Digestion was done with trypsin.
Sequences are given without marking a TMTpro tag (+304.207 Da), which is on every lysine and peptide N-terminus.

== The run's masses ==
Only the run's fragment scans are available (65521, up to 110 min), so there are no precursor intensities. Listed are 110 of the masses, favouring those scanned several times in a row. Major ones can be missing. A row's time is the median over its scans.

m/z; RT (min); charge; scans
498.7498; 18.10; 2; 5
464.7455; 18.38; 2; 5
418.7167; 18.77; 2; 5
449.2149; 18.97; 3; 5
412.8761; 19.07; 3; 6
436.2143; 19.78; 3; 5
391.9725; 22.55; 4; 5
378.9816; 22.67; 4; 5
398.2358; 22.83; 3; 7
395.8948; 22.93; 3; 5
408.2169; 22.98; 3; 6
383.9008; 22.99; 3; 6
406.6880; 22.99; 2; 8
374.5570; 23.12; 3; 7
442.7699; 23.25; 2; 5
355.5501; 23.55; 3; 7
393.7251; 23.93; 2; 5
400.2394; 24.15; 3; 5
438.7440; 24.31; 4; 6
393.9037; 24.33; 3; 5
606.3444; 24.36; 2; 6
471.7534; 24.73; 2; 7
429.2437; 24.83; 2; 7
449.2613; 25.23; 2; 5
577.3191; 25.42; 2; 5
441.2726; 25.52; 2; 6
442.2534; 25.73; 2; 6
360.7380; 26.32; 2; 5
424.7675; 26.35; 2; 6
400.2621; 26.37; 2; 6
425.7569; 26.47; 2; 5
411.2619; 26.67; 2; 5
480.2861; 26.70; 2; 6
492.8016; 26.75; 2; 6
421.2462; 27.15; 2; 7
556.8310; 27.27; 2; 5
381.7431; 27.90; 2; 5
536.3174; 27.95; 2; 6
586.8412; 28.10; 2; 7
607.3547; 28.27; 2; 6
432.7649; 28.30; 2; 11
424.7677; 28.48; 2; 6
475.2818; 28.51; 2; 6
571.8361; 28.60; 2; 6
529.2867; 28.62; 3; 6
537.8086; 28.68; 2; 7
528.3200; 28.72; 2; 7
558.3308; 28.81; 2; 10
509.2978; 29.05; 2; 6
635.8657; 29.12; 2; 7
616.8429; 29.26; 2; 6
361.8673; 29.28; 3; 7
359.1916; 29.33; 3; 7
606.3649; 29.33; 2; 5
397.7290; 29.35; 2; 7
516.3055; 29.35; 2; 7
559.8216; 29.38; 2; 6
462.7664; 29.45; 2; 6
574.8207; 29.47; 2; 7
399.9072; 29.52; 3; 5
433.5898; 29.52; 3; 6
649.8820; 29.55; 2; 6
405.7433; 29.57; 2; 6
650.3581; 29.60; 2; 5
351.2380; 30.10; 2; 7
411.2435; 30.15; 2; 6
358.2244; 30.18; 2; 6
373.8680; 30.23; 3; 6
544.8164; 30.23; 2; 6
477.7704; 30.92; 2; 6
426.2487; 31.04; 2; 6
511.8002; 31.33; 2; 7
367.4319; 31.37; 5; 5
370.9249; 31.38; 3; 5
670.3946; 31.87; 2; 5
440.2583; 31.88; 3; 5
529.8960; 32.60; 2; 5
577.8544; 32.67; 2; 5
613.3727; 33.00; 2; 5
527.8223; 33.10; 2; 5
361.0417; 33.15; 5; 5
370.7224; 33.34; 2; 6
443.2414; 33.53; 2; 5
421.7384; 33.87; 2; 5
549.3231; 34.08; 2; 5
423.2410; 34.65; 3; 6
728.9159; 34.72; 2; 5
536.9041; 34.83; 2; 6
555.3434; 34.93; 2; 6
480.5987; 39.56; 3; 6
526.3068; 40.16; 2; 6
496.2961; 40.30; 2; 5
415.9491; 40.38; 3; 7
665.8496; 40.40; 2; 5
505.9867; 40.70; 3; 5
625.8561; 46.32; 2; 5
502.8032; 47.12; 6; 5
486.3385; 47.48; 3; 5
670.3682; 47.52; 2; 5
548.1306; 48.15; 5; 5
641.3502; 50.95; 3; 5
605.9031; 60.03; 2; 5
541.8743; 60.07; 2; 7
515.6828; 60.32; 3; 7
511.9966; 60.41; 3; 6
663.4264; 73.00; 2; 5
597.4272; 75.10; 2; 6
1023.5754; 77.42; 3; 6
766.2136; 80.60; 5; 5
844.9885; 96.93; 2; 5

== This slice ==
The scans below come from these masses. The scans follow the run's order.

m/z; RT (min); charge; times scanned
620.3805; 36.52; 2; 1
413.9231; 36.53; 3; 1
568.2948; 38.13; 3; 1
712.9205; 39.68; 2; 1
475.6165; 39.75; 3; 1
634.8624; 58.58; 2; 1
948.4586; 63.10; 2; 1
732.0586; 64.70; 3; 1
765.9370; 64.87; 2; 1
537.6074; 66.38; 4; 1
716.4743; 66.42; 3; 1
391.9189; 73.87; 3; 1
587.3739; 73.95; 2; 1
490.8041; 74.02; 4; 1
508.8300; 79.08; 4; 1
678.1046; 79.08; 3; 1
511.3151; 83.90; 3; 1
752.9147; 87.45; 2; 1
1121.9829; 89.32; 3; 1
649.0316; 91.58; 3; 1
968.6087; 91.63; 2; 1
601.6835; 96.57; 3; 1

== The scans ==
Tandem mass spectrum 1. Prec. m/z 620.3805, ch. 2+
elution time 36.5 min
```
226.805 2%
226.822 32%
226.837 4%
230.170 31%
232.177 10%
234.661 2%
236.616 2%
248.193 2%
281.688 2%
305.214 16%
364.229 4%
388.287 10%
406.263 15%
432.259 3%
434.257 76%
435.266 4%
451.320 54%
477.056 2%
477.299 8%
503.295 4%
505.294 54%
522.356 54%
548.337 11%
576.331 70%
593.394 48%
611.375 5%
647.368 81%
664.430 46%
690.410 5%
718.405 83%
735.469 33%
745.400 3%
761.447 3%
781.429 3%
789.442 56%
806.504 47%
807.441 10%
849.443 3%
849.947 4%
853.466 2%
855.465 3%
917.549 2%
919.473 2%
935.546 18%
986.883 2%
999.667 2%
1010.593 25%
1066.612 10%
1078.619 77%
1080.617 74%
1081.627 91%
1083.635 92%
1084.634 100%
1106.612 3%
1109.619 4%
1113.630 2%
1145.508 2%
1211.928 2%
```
Interpreted peaks: 451.32 = y1 +K, 522.36 = y2 +A, 593.39 = y3 +A, 664.43 = y4 +A, 735.47 = y5 +A, 806.50 = y6 +A, 434.26 = b1 +E, 505.29 = b2 +A, 576.33 = b3 +A, 647.37 = b4 +A, 718.41 = b5 +A, 789.44 = b6 +A, 406.26 = a1, 477.30 = a2, 548.34 = a3, 690.41 = a5, 761.45 = a6, 611.38 = p-H2O^2, 305.21 = cleaved tag
Assignment: EAAAAAK (very high, 99%)

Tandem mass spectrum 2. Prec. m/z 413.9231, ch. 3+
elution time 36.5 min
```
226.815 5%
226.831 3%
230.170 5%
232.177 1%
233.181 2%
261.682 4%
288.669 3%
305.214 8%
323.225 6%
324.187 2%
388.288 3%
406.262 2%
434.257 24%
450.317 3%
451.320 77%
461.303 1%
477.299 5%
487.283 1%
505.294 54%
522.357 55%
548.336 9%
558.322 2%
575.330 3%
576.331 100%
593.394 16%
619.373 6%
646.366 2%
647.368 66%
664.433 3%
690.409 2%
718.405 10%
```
Same neutral mass as scan 1, at another charge and at about the same time. The peaks in common include that scan's b2, b3, b4, b5, y1, y2, y3 and y4.
Interpreted peaks: 451.32 = y1 +K, 522.36 = y2 +A, 261.68 = y2^2, 593.39 = y3 +A, 664.43 = y4 +A, 434.26 = b1 +E, 505.29 = b2 +A, 576.33 = b3 +A, 647.37 = b4 +A, 718.41 = b5 +A, 487.28 = b2-H2O, 558.32 = b3-H2O, 406.26 = a1, 477.30 = a2, 548.34 = a3, 619.37 = a4, 690.41 = a5, 305.21 = cleaved tag
Assignment: EAAAAAK (very high, 99%)

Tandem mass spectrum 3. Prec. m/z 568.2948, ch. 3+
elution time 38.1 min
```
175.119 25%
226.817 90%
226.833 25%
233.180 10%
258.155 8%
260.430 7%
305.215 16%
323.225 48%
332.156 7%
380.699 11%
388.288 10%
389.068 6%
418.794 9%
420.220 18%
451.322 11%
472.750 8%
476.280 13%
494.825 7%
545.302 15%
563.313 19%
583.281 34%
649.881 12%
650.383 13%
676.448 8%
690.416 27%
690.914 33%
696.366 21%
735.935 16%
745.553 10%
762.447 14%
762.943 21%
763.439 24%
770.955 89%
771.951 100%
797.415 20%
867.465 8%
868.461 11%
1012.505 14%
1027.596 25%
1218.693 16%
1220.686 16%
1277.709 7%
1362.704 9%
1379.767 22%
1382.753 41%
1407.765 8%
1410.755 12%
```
Interpreted peaks: 175.12 = y1 +R, 420.22 = y4 +ASS, 583.28 = y5 +Y, 696.37 = y6 +L, 797.42 = y7 +T, 868.46 = y8 +A, 1012.51 = y10 +SG, 476.28 = b2 +NG, 563.31 = b3 +S, 332.16 = y3-NH3, 545.30 = b3-H2O, 305.22 = cleaved tag
Assignment: NGSQSGATLYASSR (very high, 99%)

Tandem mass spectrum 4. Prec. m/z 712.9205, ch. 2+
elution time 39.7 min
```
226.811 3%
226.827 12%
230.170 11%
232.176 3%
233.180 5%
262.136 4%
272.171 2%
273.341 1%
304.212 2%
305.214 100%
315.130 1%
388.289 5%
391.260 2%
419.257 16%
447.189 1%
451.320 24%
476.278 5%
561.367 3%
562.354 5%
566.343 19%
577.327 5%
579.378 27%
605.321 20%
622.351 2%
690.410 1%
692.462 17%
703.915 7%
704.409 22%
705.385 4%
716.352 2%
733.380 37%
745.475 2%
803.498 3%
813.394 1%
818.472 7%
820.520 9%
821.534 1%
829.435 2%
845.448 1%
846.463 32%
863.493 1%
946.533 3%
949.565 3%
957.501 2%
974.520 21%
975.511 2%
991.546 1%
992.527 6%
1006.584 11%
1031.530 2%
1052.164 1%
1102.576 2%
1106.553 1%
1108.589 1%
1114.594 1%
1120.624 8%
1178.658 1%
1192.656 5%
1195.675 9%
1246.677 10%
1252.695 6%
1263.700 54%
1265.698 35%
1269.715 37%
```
Interpreted peaks: 451.32 = y1 +K, 579.38 = y2 +Q, 692.46 = y3 +I, 820.52 = y4 +Q, 949.57 = y5 +E, 1006.58 = y6 +G, 419.26 = b1 +N, 476.28 = b2 +G, 605.32 = b3 +E, 733.38 = b4 +Q, 846.46 = b5 +I, 974.52 = b6 +Q, 561.37 = y2-H2O, 562.35 = y2-NH3, 803.50 = y4-NH3, 716.35 = b4-NH3, 829.44 = b5-NH3, 957.50 = b6-NH3, 391.26 = a1, 577.33 = a3, 705.39 = a4, 818.47 = a5, 946.53 = a6, 703.92 = p-H2O^2, 704.41 = p-NH3^2, 315.13 = internal-GEQ, 305.21 = cleaved tag
Assignment: NGEQIQK (very high, 99%)

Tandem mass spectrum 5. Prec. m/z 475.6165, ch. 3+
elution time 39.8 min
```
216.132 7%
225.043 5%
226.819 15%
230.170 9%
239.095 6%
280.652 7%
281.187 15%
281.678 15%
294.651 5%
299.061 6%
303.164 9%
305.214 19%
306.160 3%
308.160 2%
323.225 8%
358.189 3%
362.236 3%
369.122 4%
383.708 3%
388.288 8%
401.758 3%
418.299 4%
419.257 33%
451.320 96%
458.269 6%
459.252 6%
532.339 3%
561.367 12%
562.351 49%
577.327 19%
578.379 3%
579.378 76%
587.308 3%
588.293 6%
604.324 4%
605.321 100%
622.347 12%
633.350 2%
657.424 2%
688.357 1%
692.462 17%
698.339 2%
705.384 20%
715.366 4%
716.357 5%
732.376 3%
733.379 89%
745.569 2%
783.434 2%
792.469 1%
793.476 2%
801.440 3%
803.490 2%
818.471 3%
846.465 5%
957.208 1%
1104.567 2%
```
The same neutral mass as scan 4, at another charge and at about the same time. The peaks in common include scan 4's b1, b3, b4, b5, y1, y2 and y3.
Interpreted peaks: 451.32 = y1 +K, 579.38 = y2 +Q, 692.46 = y3 +I, 419.26 = b1 +N, 605.32 = b3 +GE, 733.38 = b4 +Q, 846.47 = b5 +I, 561.37 = y2-H2O, 562.35 = y2-NH3, 281.68 = y2-NH3^2, 803.49 = y4-NH3, 458.27 = b2-H2O, 459.25 = b2-NH3, 587.31 = b3-H2O, 588.29 = b3-NH3, 715.37 = b4-H2O, 716.36 = b4-NH3, 577.33 = a3, 705.38 = a4, 818.47 = a5, 305.21 = cleaved tag
Assignment: NGEQIQK (high, 95%)

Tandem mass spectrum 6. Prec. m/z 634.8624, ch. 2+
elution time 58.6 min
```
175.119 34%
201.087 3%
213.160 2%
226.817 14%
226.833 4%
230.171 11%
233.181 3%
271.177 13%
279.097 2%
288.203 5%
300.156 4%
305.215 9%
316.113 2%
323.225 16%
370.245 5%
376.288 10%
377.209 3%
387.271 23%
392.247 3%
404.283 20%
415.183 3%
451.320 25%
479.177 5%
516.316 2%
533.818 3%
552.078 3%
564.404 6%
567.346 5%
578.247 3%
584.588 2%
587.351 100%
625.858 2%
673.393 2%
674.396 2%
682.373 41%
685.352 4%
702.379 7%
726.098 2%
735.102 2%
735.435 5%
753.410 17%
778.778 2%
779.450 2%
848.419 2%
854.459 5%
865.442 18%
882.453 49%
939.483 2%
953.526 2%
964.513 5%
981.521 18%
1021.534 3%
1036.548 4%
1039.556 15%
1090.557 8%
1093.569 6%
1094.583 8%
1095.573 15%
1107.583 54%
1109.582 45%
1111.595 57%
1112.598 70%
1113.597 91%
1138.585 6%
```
Interpreted peaks: 175.12 = y1 +R, 288.20 = y2 +L, 387.27 = y3 +V, 516.32 = y4 +E, 587.35 = y5 +A, 702.38 = y6 +D, 865.44 = y7 +Y, 404.28 = b1 +V, 567.35 = b2 +Y, 682.37 = b3 +D, 753.41 = b4 +A, 882.45 = b5 +E, 981.52 = b6 +V, 271.18 = y2-NH3, 370.25 = y3-NH3, 685.35 = y6-NH3, 848.42 = y7-NH3, 376.29 = a1, 854.46 = a5, 953.53 = a6, 625.86 = p-H2O^2, 201.09 = internal-AE, 213.16 = internal-VL, 279.10 = internal-YD, 300.16 = internal-AEV, 316.11 = internal-DAE, 415.18 = internal-DAEV, 479.18 = internal-YDAE, 305.22 = cleaved tag
Assignment: VYDAEVLR (very high, 99%)

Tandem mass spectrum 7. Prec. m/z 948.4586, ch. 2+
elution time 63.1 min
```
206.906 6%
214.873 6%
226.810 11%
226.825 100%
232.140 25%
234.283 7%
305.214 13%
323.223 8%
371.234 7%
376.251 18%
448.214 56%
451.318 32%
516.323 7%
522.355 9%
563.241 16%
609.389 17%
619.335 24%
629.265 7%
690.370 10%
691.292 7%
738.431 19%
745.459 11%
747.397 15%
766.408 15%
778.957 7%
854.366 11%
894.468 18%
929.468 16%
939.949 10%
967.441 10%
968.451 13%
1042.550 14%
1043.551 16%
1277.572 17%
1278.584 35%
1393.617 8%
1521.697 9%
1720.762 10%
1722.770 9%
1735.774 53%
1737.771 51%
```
Interpreted peaks: 232.14 = y2 +GR, 448.21 = y4 +SE, 563.24 = y5 +D, 691.29 = y6 +Q, 854.37 = y7 +Y, 967.44 = y8 +L, 1277.57 = y10 +FY, 376.25 = b1 +A, 619.34 = b3 +QD, 766.41 = b4 +F, 929.47 = b5 +Y, 1042.55 = b6 +L, 939.95 = p-NH3^2, 305.21 = cleaved tag, 1043.55 = b6 iso1
Assignment: AQDFYLYQDSEGR (very high, 99%)

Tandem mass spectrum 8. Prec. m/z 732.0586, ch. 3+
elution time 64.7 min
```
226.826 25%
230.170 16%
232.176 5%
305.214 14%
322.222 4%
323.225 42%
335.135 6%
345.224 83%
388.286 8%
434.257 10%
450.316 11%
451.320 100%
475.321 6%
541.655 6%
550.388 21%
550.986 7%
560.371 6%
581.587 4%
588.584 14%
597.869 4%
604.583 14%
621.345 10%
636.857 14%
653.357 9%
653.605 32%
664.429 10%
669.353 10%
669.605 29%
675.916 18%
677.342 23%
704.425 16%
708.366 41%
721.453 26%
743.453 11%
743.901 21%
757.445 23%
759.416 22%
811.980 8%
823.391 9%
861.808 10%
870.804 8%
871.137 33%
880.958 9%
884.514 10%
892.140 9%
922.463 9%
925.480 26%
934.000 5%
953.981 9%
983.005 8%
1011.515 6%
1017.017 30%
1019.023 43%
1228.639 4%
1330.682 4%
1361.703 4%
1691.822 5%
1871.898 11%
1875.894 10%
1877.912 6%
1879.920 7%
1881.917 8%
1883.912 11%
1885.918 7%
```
Interpreted peaks: 345.22 = y3 +GIR, 708.37 = y6 +FTD, 823.39 = y7 +D, 922.46 = y8 +V, 759.42 = y10^2 +YK, 880.96 = y13^2 +GAD, 434.26 = b1 +E, 677.34 = b4 +GAD, 636.86 = b6^2 +YK, 743.90 = b8^2 +VD, 925.48 = b11^2 +FTD, 953.98 = b12^2 +G, 305.21 = cleaved tag
Assignment: EGADYKVDFTDGIR (very high, 99%)

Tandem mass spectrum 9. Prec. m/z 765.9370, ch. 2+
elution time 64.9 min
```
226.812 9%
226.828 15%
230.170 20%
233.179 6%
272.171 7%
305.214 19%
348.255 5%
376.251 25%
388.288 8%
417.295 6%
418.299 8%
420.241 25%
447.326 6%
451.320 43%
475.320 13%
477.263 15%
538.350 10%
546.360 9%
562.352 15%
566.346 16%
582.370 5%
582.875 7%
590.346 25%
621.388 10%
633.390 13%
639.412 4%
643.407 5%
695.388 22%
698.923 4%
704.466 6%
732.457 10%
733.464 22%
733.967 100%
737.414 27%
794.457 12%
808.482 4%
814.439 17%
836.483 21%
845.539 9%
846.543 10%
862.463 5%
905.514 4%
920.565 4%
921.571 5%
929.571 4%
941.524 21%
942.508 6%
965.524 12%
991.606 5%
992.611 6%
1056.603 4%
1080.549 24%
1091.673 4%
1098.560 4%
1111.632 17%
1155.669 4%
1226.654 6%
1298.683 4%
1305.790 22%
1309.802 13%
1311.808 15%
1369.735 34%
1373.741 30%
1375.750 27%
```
Interpreted peaks: 451.32 = y1 +K, 566.35 = y2 +D, 695.39 = y3 +E, 794.46 = y4 +V, 941.52 = y5 +F, 1111.63 = y7 +GI, 420.24 = b1 +D, 477.26 = b2 +G, 590.35 = b3 +I, 737.41 = b4 +F, 836.48 = b5 +V, 965.52 = b6 +E, 1080.55 = b7 +D, 562.35 = a3, 808.48 = a5, 305.21 = cleaved tag
Assignment: DGIFVEDK (very high, 99%)
Looks chimeric with: AVASVLM(ox)SK [z=2] - 475.32 = b2, 538.35 = y2, 546.36 = b3, 633.39 = b4, 732.46 = b5, 845.54 = b6

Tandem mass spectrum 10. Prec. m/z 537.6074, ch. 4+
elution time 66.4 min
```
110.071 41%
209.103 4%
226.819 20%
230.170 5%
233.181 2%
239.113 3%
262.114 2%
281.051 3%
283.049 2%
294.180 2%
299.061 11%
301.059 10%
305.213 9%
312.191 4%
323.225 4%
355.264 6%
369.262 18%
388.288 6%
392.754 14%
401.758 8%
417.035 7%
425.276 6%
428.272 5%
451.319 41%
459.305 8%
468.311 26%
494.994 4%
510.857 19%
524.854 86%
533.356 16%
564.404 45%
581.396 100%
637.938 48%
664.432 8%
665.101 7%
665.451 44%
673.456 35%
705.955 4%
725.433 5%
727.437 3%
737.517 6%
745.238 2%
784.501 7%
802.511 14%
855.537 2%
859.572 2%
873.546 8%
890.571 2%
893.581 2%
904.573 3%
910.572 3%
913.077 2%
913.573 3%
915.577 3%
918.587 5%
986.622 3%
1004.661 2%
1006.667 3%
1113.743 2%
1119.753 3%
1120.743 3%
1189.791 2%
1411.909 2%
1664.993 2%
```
Interpreted peaks: 451.32 = y1 +K, 564.40 = y2 +L, 665.45 = y3 +T, 802.51 = y4 +H, 401.76 = y4^2, 873.55 = y5 +A, 705.96 = y10^2, 737.52 = b1 +K, 369.26 = b1^2, 468.31 = b3^2 +PT, 524.85 = b4^2 +I, 581.40 = b5^2 +I, 637.94 = b6^2 +I, 673.46 = b7^2 +A, 494.99 = b8^3 +H, 784.50 = y4-H2O, 392.75 = y4-H2O^2, 855.54 = y5-H2O, 428.27 = y5-H2O^2, 918.59 = b3-NH3, 459.31 = b3-H2O^2, 533.36 = p-NH3^4, 209.10 = internal-AH, 239.11 = internal-HT, 294.18 = internal-PTI-H2O, 312.19 = internal-PTI, 425.28 = internal-PTII, 110.07 = immonium H, 305.21 = cleaved tag
Assignment: KPTIIIAHTLK (very high, 99%)

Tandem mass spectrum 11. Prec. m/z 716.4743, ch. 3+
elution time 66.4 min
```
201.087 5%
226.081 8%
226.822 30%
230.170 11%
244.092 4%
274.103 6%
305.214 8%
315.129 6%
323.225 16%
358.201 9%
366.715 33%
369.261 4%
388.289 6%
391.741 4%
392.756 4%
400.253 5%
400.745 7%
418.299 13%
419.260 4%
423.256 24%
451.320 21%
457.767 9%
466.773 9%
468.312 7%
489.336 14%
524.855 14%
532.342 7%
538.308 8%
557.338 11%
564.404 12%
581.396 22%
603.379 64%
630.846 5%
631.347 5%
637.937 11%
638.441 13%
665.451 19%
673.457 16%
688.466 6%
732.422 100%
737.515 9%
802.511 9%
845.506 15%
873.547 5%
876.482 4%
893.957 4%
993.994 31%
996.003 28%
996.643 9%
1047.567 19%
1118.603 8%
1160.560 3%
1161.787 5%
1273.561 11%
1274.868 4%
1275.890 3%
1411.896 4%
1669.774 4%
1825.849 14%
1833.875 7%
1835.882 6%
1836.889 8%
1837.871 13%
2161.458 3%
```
The same neutral mass as scan 10, at another charge and at about the same time. Recurring here: that scan's b5^2, b6^2, b7^2, y1, y2, y3, y4 and y5.
Interpreted peaks: 451.32 = y1 +K, 564.40 = y2 +L, 665.45 = y3 +T, 802.51 = y4 +H, 873.55 = y5 +A, 737.52 = b1 +K, 369.26 = b1^2, 468.31 = b3^2 +PT, 524.86 = b4^2 +I, 1161.79 = b5 +I, 581.40 = b5^2, 1274.87 = b6 +I, 637.94 = b6^2, 673.46 = b7^2 +A, 392.76 = y4-H2O^2, 305.21 = cleaved tag, 638.44 = b6^2 iso1
Assignment: KPTIIIAHTLK (very high, 99%)

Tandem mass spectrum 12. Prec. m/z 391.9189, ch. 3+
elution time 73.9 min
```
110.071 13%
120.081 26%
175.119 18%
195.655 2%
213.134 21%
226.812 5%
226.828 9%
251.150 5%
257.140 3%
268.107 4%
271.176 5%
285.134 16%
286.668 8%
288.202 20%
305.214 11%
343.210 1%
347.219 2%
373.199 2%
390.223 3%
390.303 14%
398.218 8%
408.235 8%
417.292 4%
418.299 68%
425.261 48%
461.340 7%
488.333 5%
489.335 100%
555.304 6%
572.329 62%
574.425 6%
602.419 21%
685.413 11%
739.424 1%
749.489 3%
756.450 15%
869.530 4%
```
Interpreted peaks: 175.12 = y1 +R, 288.20 = y2 +L, 425.26 = y3 +H, 213.13 = y3^2, 572.33 = y4 +F, 286.67 = y4^2, 685.41 = y5 +I, 343.21 = y5^2, 756.45 = y6 +A, 418.30 = b1 +L, 489.34 = b2 +A, 602.42 = b3 +I, 749.49 = b4 +F, 271.18 = y2-NH3, 408.24 = y3-NH3, 555.30 = y4-NH3, 739.42 = y6-NH3, 390.30 = a1, 461.34 = a2, 574.43 = a3, 251.15 = internal-HL, 257.14 = internal-FH-CO, 285.13 = internal-FH, 398.22 = internal-IFH, 110.07 = immonium H, 120.08 = immonium F, 305.21 = cleaved tag
Assignment: LAIFHLR (very high, 99%)

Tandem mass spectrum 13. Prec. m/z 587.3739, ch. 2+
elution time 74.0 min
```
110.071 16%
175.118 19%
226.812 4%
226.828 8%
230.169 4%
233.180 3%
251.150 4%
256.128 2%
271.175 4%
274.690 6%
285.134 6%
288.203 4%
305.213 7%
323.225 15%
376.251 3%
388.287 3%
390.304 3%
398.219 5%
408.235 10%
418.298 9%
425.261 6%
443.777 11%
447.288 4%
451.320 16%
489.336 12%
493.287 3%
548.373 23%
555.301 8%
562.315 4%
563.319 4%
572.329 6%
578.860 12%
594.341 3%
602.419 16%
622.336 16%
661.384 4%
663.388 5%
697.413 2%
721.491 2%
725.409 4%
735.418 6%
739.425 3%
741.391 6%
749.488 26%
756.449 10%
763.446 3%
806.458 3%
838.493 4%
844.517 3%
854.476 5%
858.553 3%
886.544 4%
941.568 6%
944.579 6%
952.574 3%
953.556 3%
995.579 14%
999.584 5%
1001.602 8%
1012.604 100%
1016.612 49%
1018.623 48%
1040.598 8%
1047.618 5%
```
The same neutral mass as scan 12, in a different charge state and at about the same time. Shared peaks include scan 12's b2, b3, b4, y1, y2, y3, y4 and y6.
Interpreted peaks: 175.12 = y1 +R, 288.20 = y2 +L, 425.26 = y3 +H, 572.33 = y4 +F, 756.45 = y6 +AI, 418.30 = b1 +L, 489.34 = b2 +A, 602.42 = b3 +I, 749.49 = b4 +F, 886.54 = b5 +H, 443.78 = b5^2, 271.18 = y2-NH3, 408.24 = y3-NH3, 555.30 = y4-NH3, 739.43 = y6-NH3, 390.30 = a1, 721.49 = a4, 858.55 = a5, 578.86 = p-NH3^2, 398.22 = internal-IFH, 110.07 = immonium H, 305.21 = cleaved tag
Assignment: LAIFHLR (very high, 99%)

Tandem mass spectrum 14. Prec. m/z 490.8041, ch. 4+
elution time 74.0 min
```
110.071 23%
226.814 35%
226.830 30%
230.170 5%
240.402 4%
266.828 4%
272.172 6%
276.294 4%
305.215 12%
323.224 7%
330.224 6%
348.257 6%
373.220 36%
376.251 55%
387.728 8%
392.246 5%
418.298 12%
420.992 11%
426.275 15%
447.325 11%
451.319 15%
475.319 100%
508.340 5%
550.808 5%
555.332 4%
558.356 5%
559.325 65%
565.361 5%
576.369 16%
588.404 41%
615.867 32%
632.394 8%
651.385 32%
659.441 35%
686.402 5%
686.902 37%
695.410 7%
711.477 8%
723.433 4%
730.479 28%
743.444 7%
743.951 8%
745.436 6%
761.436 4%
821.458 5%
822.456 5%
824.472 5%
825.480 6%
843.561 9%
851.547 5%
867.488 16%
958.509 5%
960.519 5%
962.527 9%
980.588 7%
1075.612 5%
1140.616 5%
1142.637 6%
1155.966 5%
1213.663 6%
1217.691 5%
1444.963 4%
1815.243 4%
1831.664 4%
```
Interpreted peaks: 272.17 = y2 +PR, 851.55 = y4 +FK, 426.28 = y4^2, 980.59 = y5 +E, 559.33 = y6^2 +H, 373.22 = y6^3, 615.87 = y7^2 +I, 651.39 = y8^2 +A, 686.90 = y9^2 +A, 743.44 = y10^2 +I, 376.25 = b1 +A, 475.32 = b2 +V, 588.40 = b3 +I, 659.44 = b4 +A, 730.48 = b5 +A, 843.56 = b6 +I, 555.33 = b8^2 +HE, 550.81 = y6-NH3^2, 348.26 = a1, 447.33 = a2, 110.07 = immonium H, 305.22 = cleaved tag, 743.95 = y10^2 iso1
Assignment: AVIAAIHEFKPR (very high, 99%)

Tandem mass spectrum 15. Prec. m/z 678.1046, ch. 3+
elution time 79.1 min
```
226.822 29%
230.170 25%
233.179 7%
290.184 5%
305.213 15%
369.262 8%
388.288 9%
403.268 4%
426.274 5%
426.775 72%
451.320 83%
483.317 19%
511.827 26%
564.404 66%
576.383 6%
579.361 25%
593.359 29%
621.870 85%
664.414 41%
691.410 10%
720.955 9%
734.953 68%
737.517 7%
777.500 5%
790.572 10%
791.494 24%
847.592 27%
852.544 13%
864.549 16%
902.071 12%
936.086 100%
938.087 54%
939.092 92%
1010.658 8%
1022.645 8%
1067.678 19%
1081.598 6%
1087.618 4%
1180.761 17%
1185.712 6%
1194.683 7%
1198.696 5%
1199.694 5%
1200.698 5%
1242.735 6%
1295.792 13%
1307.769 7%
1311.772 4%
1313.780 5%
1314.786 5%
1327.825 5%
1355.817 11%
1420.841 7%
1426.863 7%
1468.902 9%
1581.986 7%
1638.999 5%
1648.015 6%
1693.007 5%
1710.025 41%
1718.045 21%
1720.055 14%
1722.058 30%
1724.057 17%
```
Interpreted peaks: 451.32 = y1 +K, 564.40 = y2 +L, 790.57 = y4 +LL, 847.59 = y5 +G, 1010.66 = y6 +Y, 1067.68 = y7 +G, 1180.76 = y8 +L, 1295.79 = y9 +D, 737.52 = b1 +K, 369.26 = b1^2, 852.54 = b2 +D, 426.78 = b2^2, 483.32 = b3^2 +L, 1022.65 = b4 +G, 511.83 = b4^2, 1185.71 = b5 +Y, 593.36 = b5^2, 1242.74 = b6 +G, 621.87 = b6^2, 1355.82 = b7 +L, 1468.90 = b8 +L, 734.95 = b8^2, 1581.99 = b9 +L, 791.49 = b9^2, 1327.83 = a7, 305.21 = cleaved tag
Assignment: KDLGYGLLLK (very high, 99%)

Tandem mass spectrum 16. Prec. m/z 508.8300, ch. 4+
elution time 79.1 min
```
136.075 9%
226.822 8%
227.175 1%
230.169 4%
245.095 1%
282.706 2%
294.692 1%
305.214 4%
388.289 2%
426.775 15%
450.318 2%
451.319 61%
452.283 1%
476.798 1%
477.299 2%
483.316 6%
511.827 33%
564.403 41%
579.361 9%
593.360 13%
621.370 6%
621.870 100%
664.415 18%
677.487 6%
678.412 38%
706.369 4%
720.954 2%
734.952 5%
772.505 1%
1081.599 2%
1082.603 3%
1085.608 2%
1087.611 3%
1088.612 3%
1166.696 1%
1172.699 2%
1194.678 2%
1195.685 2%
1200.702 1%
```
The same neutral mass as scan 15, in a different charge state and at about the same time. Shared peaks include that scan's b2^2, b3^2, b4^2, b5^2, b6^2, b8^2, y1 and y2.
Interpreted peaks: 451.32 = y1 +K, 564.40 = y2 +L, 282.71 = y2^2, 677.49 = y3 +L, 426.78 = b2^2 +KD, 483.32 = b3^2 +L, 511.83 = b4^2 +G, 593.36 = b5^2 +Y, 621.87 = b6^2 +G, 678.41 = b7^2 +L, 734.95 = b8^2 +L, 227.18 = internal-LL, 136.08 = immonium Y, 305.21 = cleaved tag
Assignment: KDLGYGLLLK (very high, 99%)

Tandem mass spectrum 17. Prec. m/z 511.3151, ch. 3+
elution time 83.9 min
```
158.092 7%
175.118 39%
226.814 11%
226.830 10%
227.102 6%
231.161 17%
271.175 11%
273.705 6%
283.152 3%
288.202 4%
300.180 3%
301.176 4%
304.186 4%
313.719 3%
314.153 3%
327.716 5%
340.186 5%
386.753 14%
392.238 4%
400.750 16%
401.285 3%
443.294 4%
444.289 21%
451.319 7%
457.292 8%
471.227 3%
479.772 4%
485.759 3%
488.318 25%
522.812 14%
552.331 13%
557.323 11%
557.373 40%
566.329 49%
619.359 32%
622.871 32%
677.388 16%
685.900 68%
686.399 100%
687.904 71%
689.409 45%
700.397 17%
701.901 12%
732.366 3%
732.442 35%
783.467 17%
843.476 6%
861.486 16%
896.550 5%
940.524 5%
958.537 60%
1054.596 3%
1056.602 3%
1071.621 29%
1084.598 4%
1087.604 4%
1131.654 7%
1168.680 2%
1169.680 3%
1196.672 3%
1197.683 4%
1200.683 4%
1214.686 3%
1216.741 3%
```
Interpreted peaks: 175.12 = y1 +R, 288.20 = y2 +L, 401.29 = y3 +L, 488.32 = y4 +S, 619.36 = y5 +M, 732.44 = y6 +L, 861.49 = y7 +E, 958.54 = y8 +P, 479.77 = y8^2, 1071.62 = y9 +L, 231.16 = b1^2 +R, 400.75 = b4^2 +LPE, 457.29 = b5^2 +L, 522.81 = b6^2 +M, 1131.65 = b7 +S, 566.33 = b7^2, 622.87 = b8^2 +L, 158.09 = y1-NH3, 271.18 = y2-NH3, 301.18 = y5-H2O^2, 843.48 = y7-H2O, 940.52 = y8-H2O, 1054.60 = y9-NH3, 557.37 = b2-NH3, 327.72 = b3-NH3^2, 783.47 = b4-NH3, 392.24 = b4-NH3^2, 896.55 = b5-NH3, 557.32 = b7-H2O^2, 227.10 = internal-PE, 340.19 = internal-LPE, 471.23 = internal-PELM
Assignment: RLPELMSLLR (very high, 99%)

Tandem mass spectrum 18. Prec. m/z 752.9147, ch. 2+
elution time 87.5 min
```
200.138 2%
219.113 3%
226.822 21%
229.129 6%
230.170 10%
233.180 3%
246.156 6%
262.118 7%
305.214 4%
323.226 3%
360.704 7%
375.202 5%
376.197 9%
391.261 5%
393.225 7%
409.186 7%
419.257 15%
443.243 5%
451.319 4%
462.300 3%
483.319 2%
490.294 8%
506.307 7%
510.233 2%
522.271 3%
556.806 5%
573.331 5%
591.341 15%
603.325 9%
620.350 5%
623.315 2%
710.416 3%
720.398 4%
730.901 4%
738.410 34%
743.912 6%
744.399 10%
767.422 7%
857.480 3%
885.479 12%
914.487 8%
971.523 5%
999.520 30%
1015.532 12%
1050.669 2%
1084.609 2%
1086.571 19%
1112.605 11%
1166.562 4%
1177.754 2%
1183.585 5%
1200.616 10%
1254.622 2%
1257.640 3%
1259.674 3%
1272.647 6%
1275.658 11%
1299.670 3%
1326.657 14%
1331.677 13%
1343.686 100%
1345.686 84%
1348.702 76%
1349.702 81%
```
Interpreted peaks: 246.16 = y2 +AR, 393.23 = y3 +F, 506.31 = y4 +L, 620.35 = y5 +N, 767.42 = y6 +F, 914.49 = y7 +F, 1015.53 = y8 +T, 1086.57 = y9 +A, 419.26 = b1 +N, 490.29 = b2 +A, 591.34 = b3 +T, 738.41 = b4 +F, 885.48 = b5 +F, 999.52 = b6 +N, 1112.61 = b7 +L, 1259.67 = b8 +F, 229.13 = y2-NH3, 376.20 = y3-NH3, 603.33 = y5-NH3, 573.33 = b3-H2O, 720.40 = b4-H2O, 391.26 = a1, 462.30 = a2, 710.42 = a4, 857.48 = a5, 971.52 = a6, 1084.61 = a7, 743.91 = p-H2O^2, 744.40 = p-NH3^2, 375.20 = internal-FNL, 409.19 = internal-FFN, 510.23 = internal-TFFN, 522.27 = internal-FFNL, 305.21 = cleaved tag
Assignment: NATFFNLFAR (very high, 99%)

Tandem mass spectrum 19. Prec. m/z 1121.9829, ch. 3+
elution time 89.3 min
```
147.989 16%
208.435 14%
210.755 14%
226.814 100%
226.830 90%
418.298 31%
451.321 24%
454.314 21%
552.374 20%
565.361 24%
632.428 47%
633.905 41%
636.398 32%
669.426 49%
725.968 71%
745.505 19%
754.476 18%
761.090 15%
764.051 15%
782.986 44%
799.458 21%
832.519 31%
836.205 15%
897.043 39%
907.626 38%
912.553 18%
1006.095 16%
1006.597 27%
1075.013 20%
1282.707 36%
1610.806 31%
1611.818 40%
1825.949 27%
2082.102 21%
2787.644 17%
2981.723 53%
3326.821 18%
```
Interpreted peaks: 451.32 = y1 +K, 565.36 = y2 +N, 636.40 = y3 +A, 799.46 = y4 +Y, 912.55 = y5 +L, 1282.71 = y9, 907.63 = b3 +AKV, 454.31 = b3^2, 552.37 = b5^2 +PV, 633.91 = b6^2 +Y, 669.43 = b7^2 +A, 725.97 = b8^2 +I, 754.48 = b9^2 +G, 782.99 = b10^2 +G, 832.52 = b11^2 +V, 897.04 = b12^2 +E, 1006.10 = b14^2 +FA, 1006.60 = b14^2 iso1
Assignment: AKVPVYAIGGVEFAAPMAALYANK (very high, 99%)

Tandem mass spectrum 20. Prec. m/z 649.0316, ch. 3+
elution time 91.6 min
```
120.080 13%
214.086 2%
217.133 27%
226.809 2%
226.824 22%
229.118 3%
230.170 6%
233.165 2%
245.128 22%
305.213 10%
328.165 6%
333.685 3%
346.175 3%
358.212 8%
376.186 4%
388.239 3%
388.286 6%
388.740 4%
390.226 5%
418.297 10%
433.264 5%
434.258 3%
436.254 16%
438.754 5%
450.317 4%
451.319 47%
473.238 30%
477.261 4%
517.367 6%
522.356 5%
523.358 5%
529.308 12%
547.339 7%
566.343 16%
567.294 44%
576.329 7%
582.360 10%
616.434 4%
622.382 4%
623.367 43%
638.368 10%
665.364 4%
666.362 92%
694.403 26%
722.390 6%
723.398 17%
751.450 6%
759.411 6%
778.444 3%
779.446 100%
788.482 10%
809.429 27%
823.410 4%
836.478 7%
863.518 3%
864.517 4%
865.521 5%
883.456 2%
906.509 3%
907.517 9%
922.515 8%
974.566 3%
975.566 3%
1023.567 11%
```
Interpreted peaks: 451.32 = y1 +K, 566.34 = y2 +D, 623.37 = y3 +G, 694.40 = y4 +A, 809.43 = y5 +D, 922.52 = y6 +L, 436.25 = b1 +M, 567.29 = b2 +M, 666.36 = b3 +V, 779.45 = b4 +L, 1023.57 = b6 +PF, 638.37 = a3, 751.45 = a4, 217.13 = internal-PF-CO, 229.12 = internal-LD, 245.13 = internal-PF, 358.21 = internal-LPF, 376.19 = internal-FLD, 473.24 = internal-PFLD, 120.08 = immonium F, 305.21 = cleaved tag
Assignment: MMVLPFLDAGDK (very high, 99%)

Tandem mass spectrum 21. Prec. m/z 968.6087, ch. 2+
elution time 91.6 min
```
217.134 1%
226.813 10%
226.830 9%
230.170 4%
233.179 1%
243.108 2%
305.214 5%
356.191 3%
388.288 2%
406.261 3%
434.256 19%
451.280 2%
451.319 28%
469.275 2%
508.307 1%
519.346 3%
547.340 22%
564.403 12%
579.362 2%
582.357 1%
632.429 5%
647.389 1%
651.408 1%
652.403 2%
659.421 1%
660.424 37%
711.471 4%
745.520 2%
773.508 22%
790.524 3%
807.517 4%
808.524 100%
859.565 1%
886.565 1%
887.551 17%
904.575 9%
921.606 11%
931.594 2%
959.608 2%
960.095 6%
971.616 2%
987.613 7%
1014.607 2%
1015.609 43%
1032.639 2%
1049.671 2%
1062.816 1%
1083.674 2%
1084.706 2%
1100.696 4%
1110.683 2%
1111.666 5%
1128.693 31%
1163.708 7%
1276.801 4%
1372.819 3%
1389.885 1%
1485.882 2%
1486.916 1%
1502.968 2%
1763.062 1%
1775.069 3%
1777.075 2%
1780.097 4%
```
Interpreted peaks: 451.32 = y1 +K, 564.40 = y2 +L, 711.47 = y3 +F, 808.52 = y4 +P, 921.61 = y5 +I, 1049.67 = y6 +Q, 1163.71 = y7 +N, 582.36 = y7^2, 1276.80 = y8 +L, 1389.89 = y9 +L, 1502.97 = y10 +L, 434.26 = b1 +E, 547.34 = b2 +L, 660.42 = b3 +L, 773.51 = b4 +L, 887.55 = b5 +N, 1015.61 = b6 +Q, 1128.69 = b7 +I, 1372.82 = b9 +PF, 904.58 = y5-NH3, 1032.64 = y6-NH3, 1110.68 = b7-H2O, 1111.67 = b7-NH3, 406.26 = a1, 519.35 = a2, 632.43 = a3, 987.61 = a6, 1100.70 = a7, 959.61 = p-H2O^2, 960.10 = p-NH3^2, 243.11 = internal-NQ, 356.19 = internal-LNQ, 469.28 = internal-LLNQ, 305.21 = cleaved tag
Assignment: ELLLNQIPFLK (very high, 99%)

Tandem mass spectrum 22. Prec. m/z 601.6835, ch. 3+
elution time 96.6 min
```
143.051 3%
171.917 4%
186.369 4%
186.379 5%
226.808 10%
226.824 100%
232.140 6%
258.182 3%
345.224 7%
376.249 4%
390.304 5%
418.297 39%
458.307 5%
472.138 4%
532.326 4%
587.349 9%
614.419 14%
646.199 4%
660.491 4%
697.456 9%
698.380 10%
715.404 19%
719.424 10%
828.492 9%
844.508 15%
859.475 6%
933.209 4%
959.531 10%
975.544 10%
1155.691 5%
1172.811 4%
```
Interpreted peaks: 232.14 = y2 +GR, 345.22 = y3 +I, 458.31 = y4 +I, 587.35 = y5 +E, 715.40 = y6 +Q, 828.49 = y7 +I, 959.53 = y8 +M, 418.30 = b1 +I, 614.42 = b3 +PV, 844.51 = b5 +TE, 975.54 = b6 +M, 698.38 = y6-NH3, 697.46 = b4-H2O, 390.30 = a1
Assignment: IPVTEMIQEIIGR (very high, 99%)

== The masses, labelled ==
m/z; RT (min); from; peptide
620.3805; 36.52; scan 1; EAAAAAK
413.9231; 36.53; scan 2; EAAAAAK
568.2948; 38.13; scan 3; NGSQSGATLYASSR
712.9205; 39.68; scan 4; NGEQIQK
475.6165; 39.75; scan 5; NGEQIQK
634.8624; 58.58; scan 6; VYDAEVLR
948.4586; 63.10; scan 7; AQDFYLYQDSEGR
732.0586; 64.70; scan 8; EGADYKVDFTDGIR
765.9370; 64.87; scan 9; DGIFVEDK
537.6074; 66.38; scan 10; KPTIIIAHTLK
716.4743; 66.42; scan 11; KPTIIIAHTLK
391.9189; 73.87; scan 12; LAIFHLR
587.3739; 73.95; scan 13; LAIFHLR
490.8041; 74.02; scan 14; AVIAAIHEFKPR
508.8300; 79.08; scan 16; KDLGYGLLLK
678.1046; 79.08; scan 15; KDLGYGLLLK
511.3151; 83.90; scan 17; RLPELMSLLR
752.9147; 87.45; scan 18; NATFFNLFAR
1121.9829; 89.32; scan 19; AKVPVYAIGGVEFAAPMAALYANK
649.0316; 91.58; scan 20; MMVLPFLDAGDK
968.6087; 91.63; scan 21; ELLLNQIPFLK
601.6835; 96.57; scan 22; IPVTEMIQEIIGR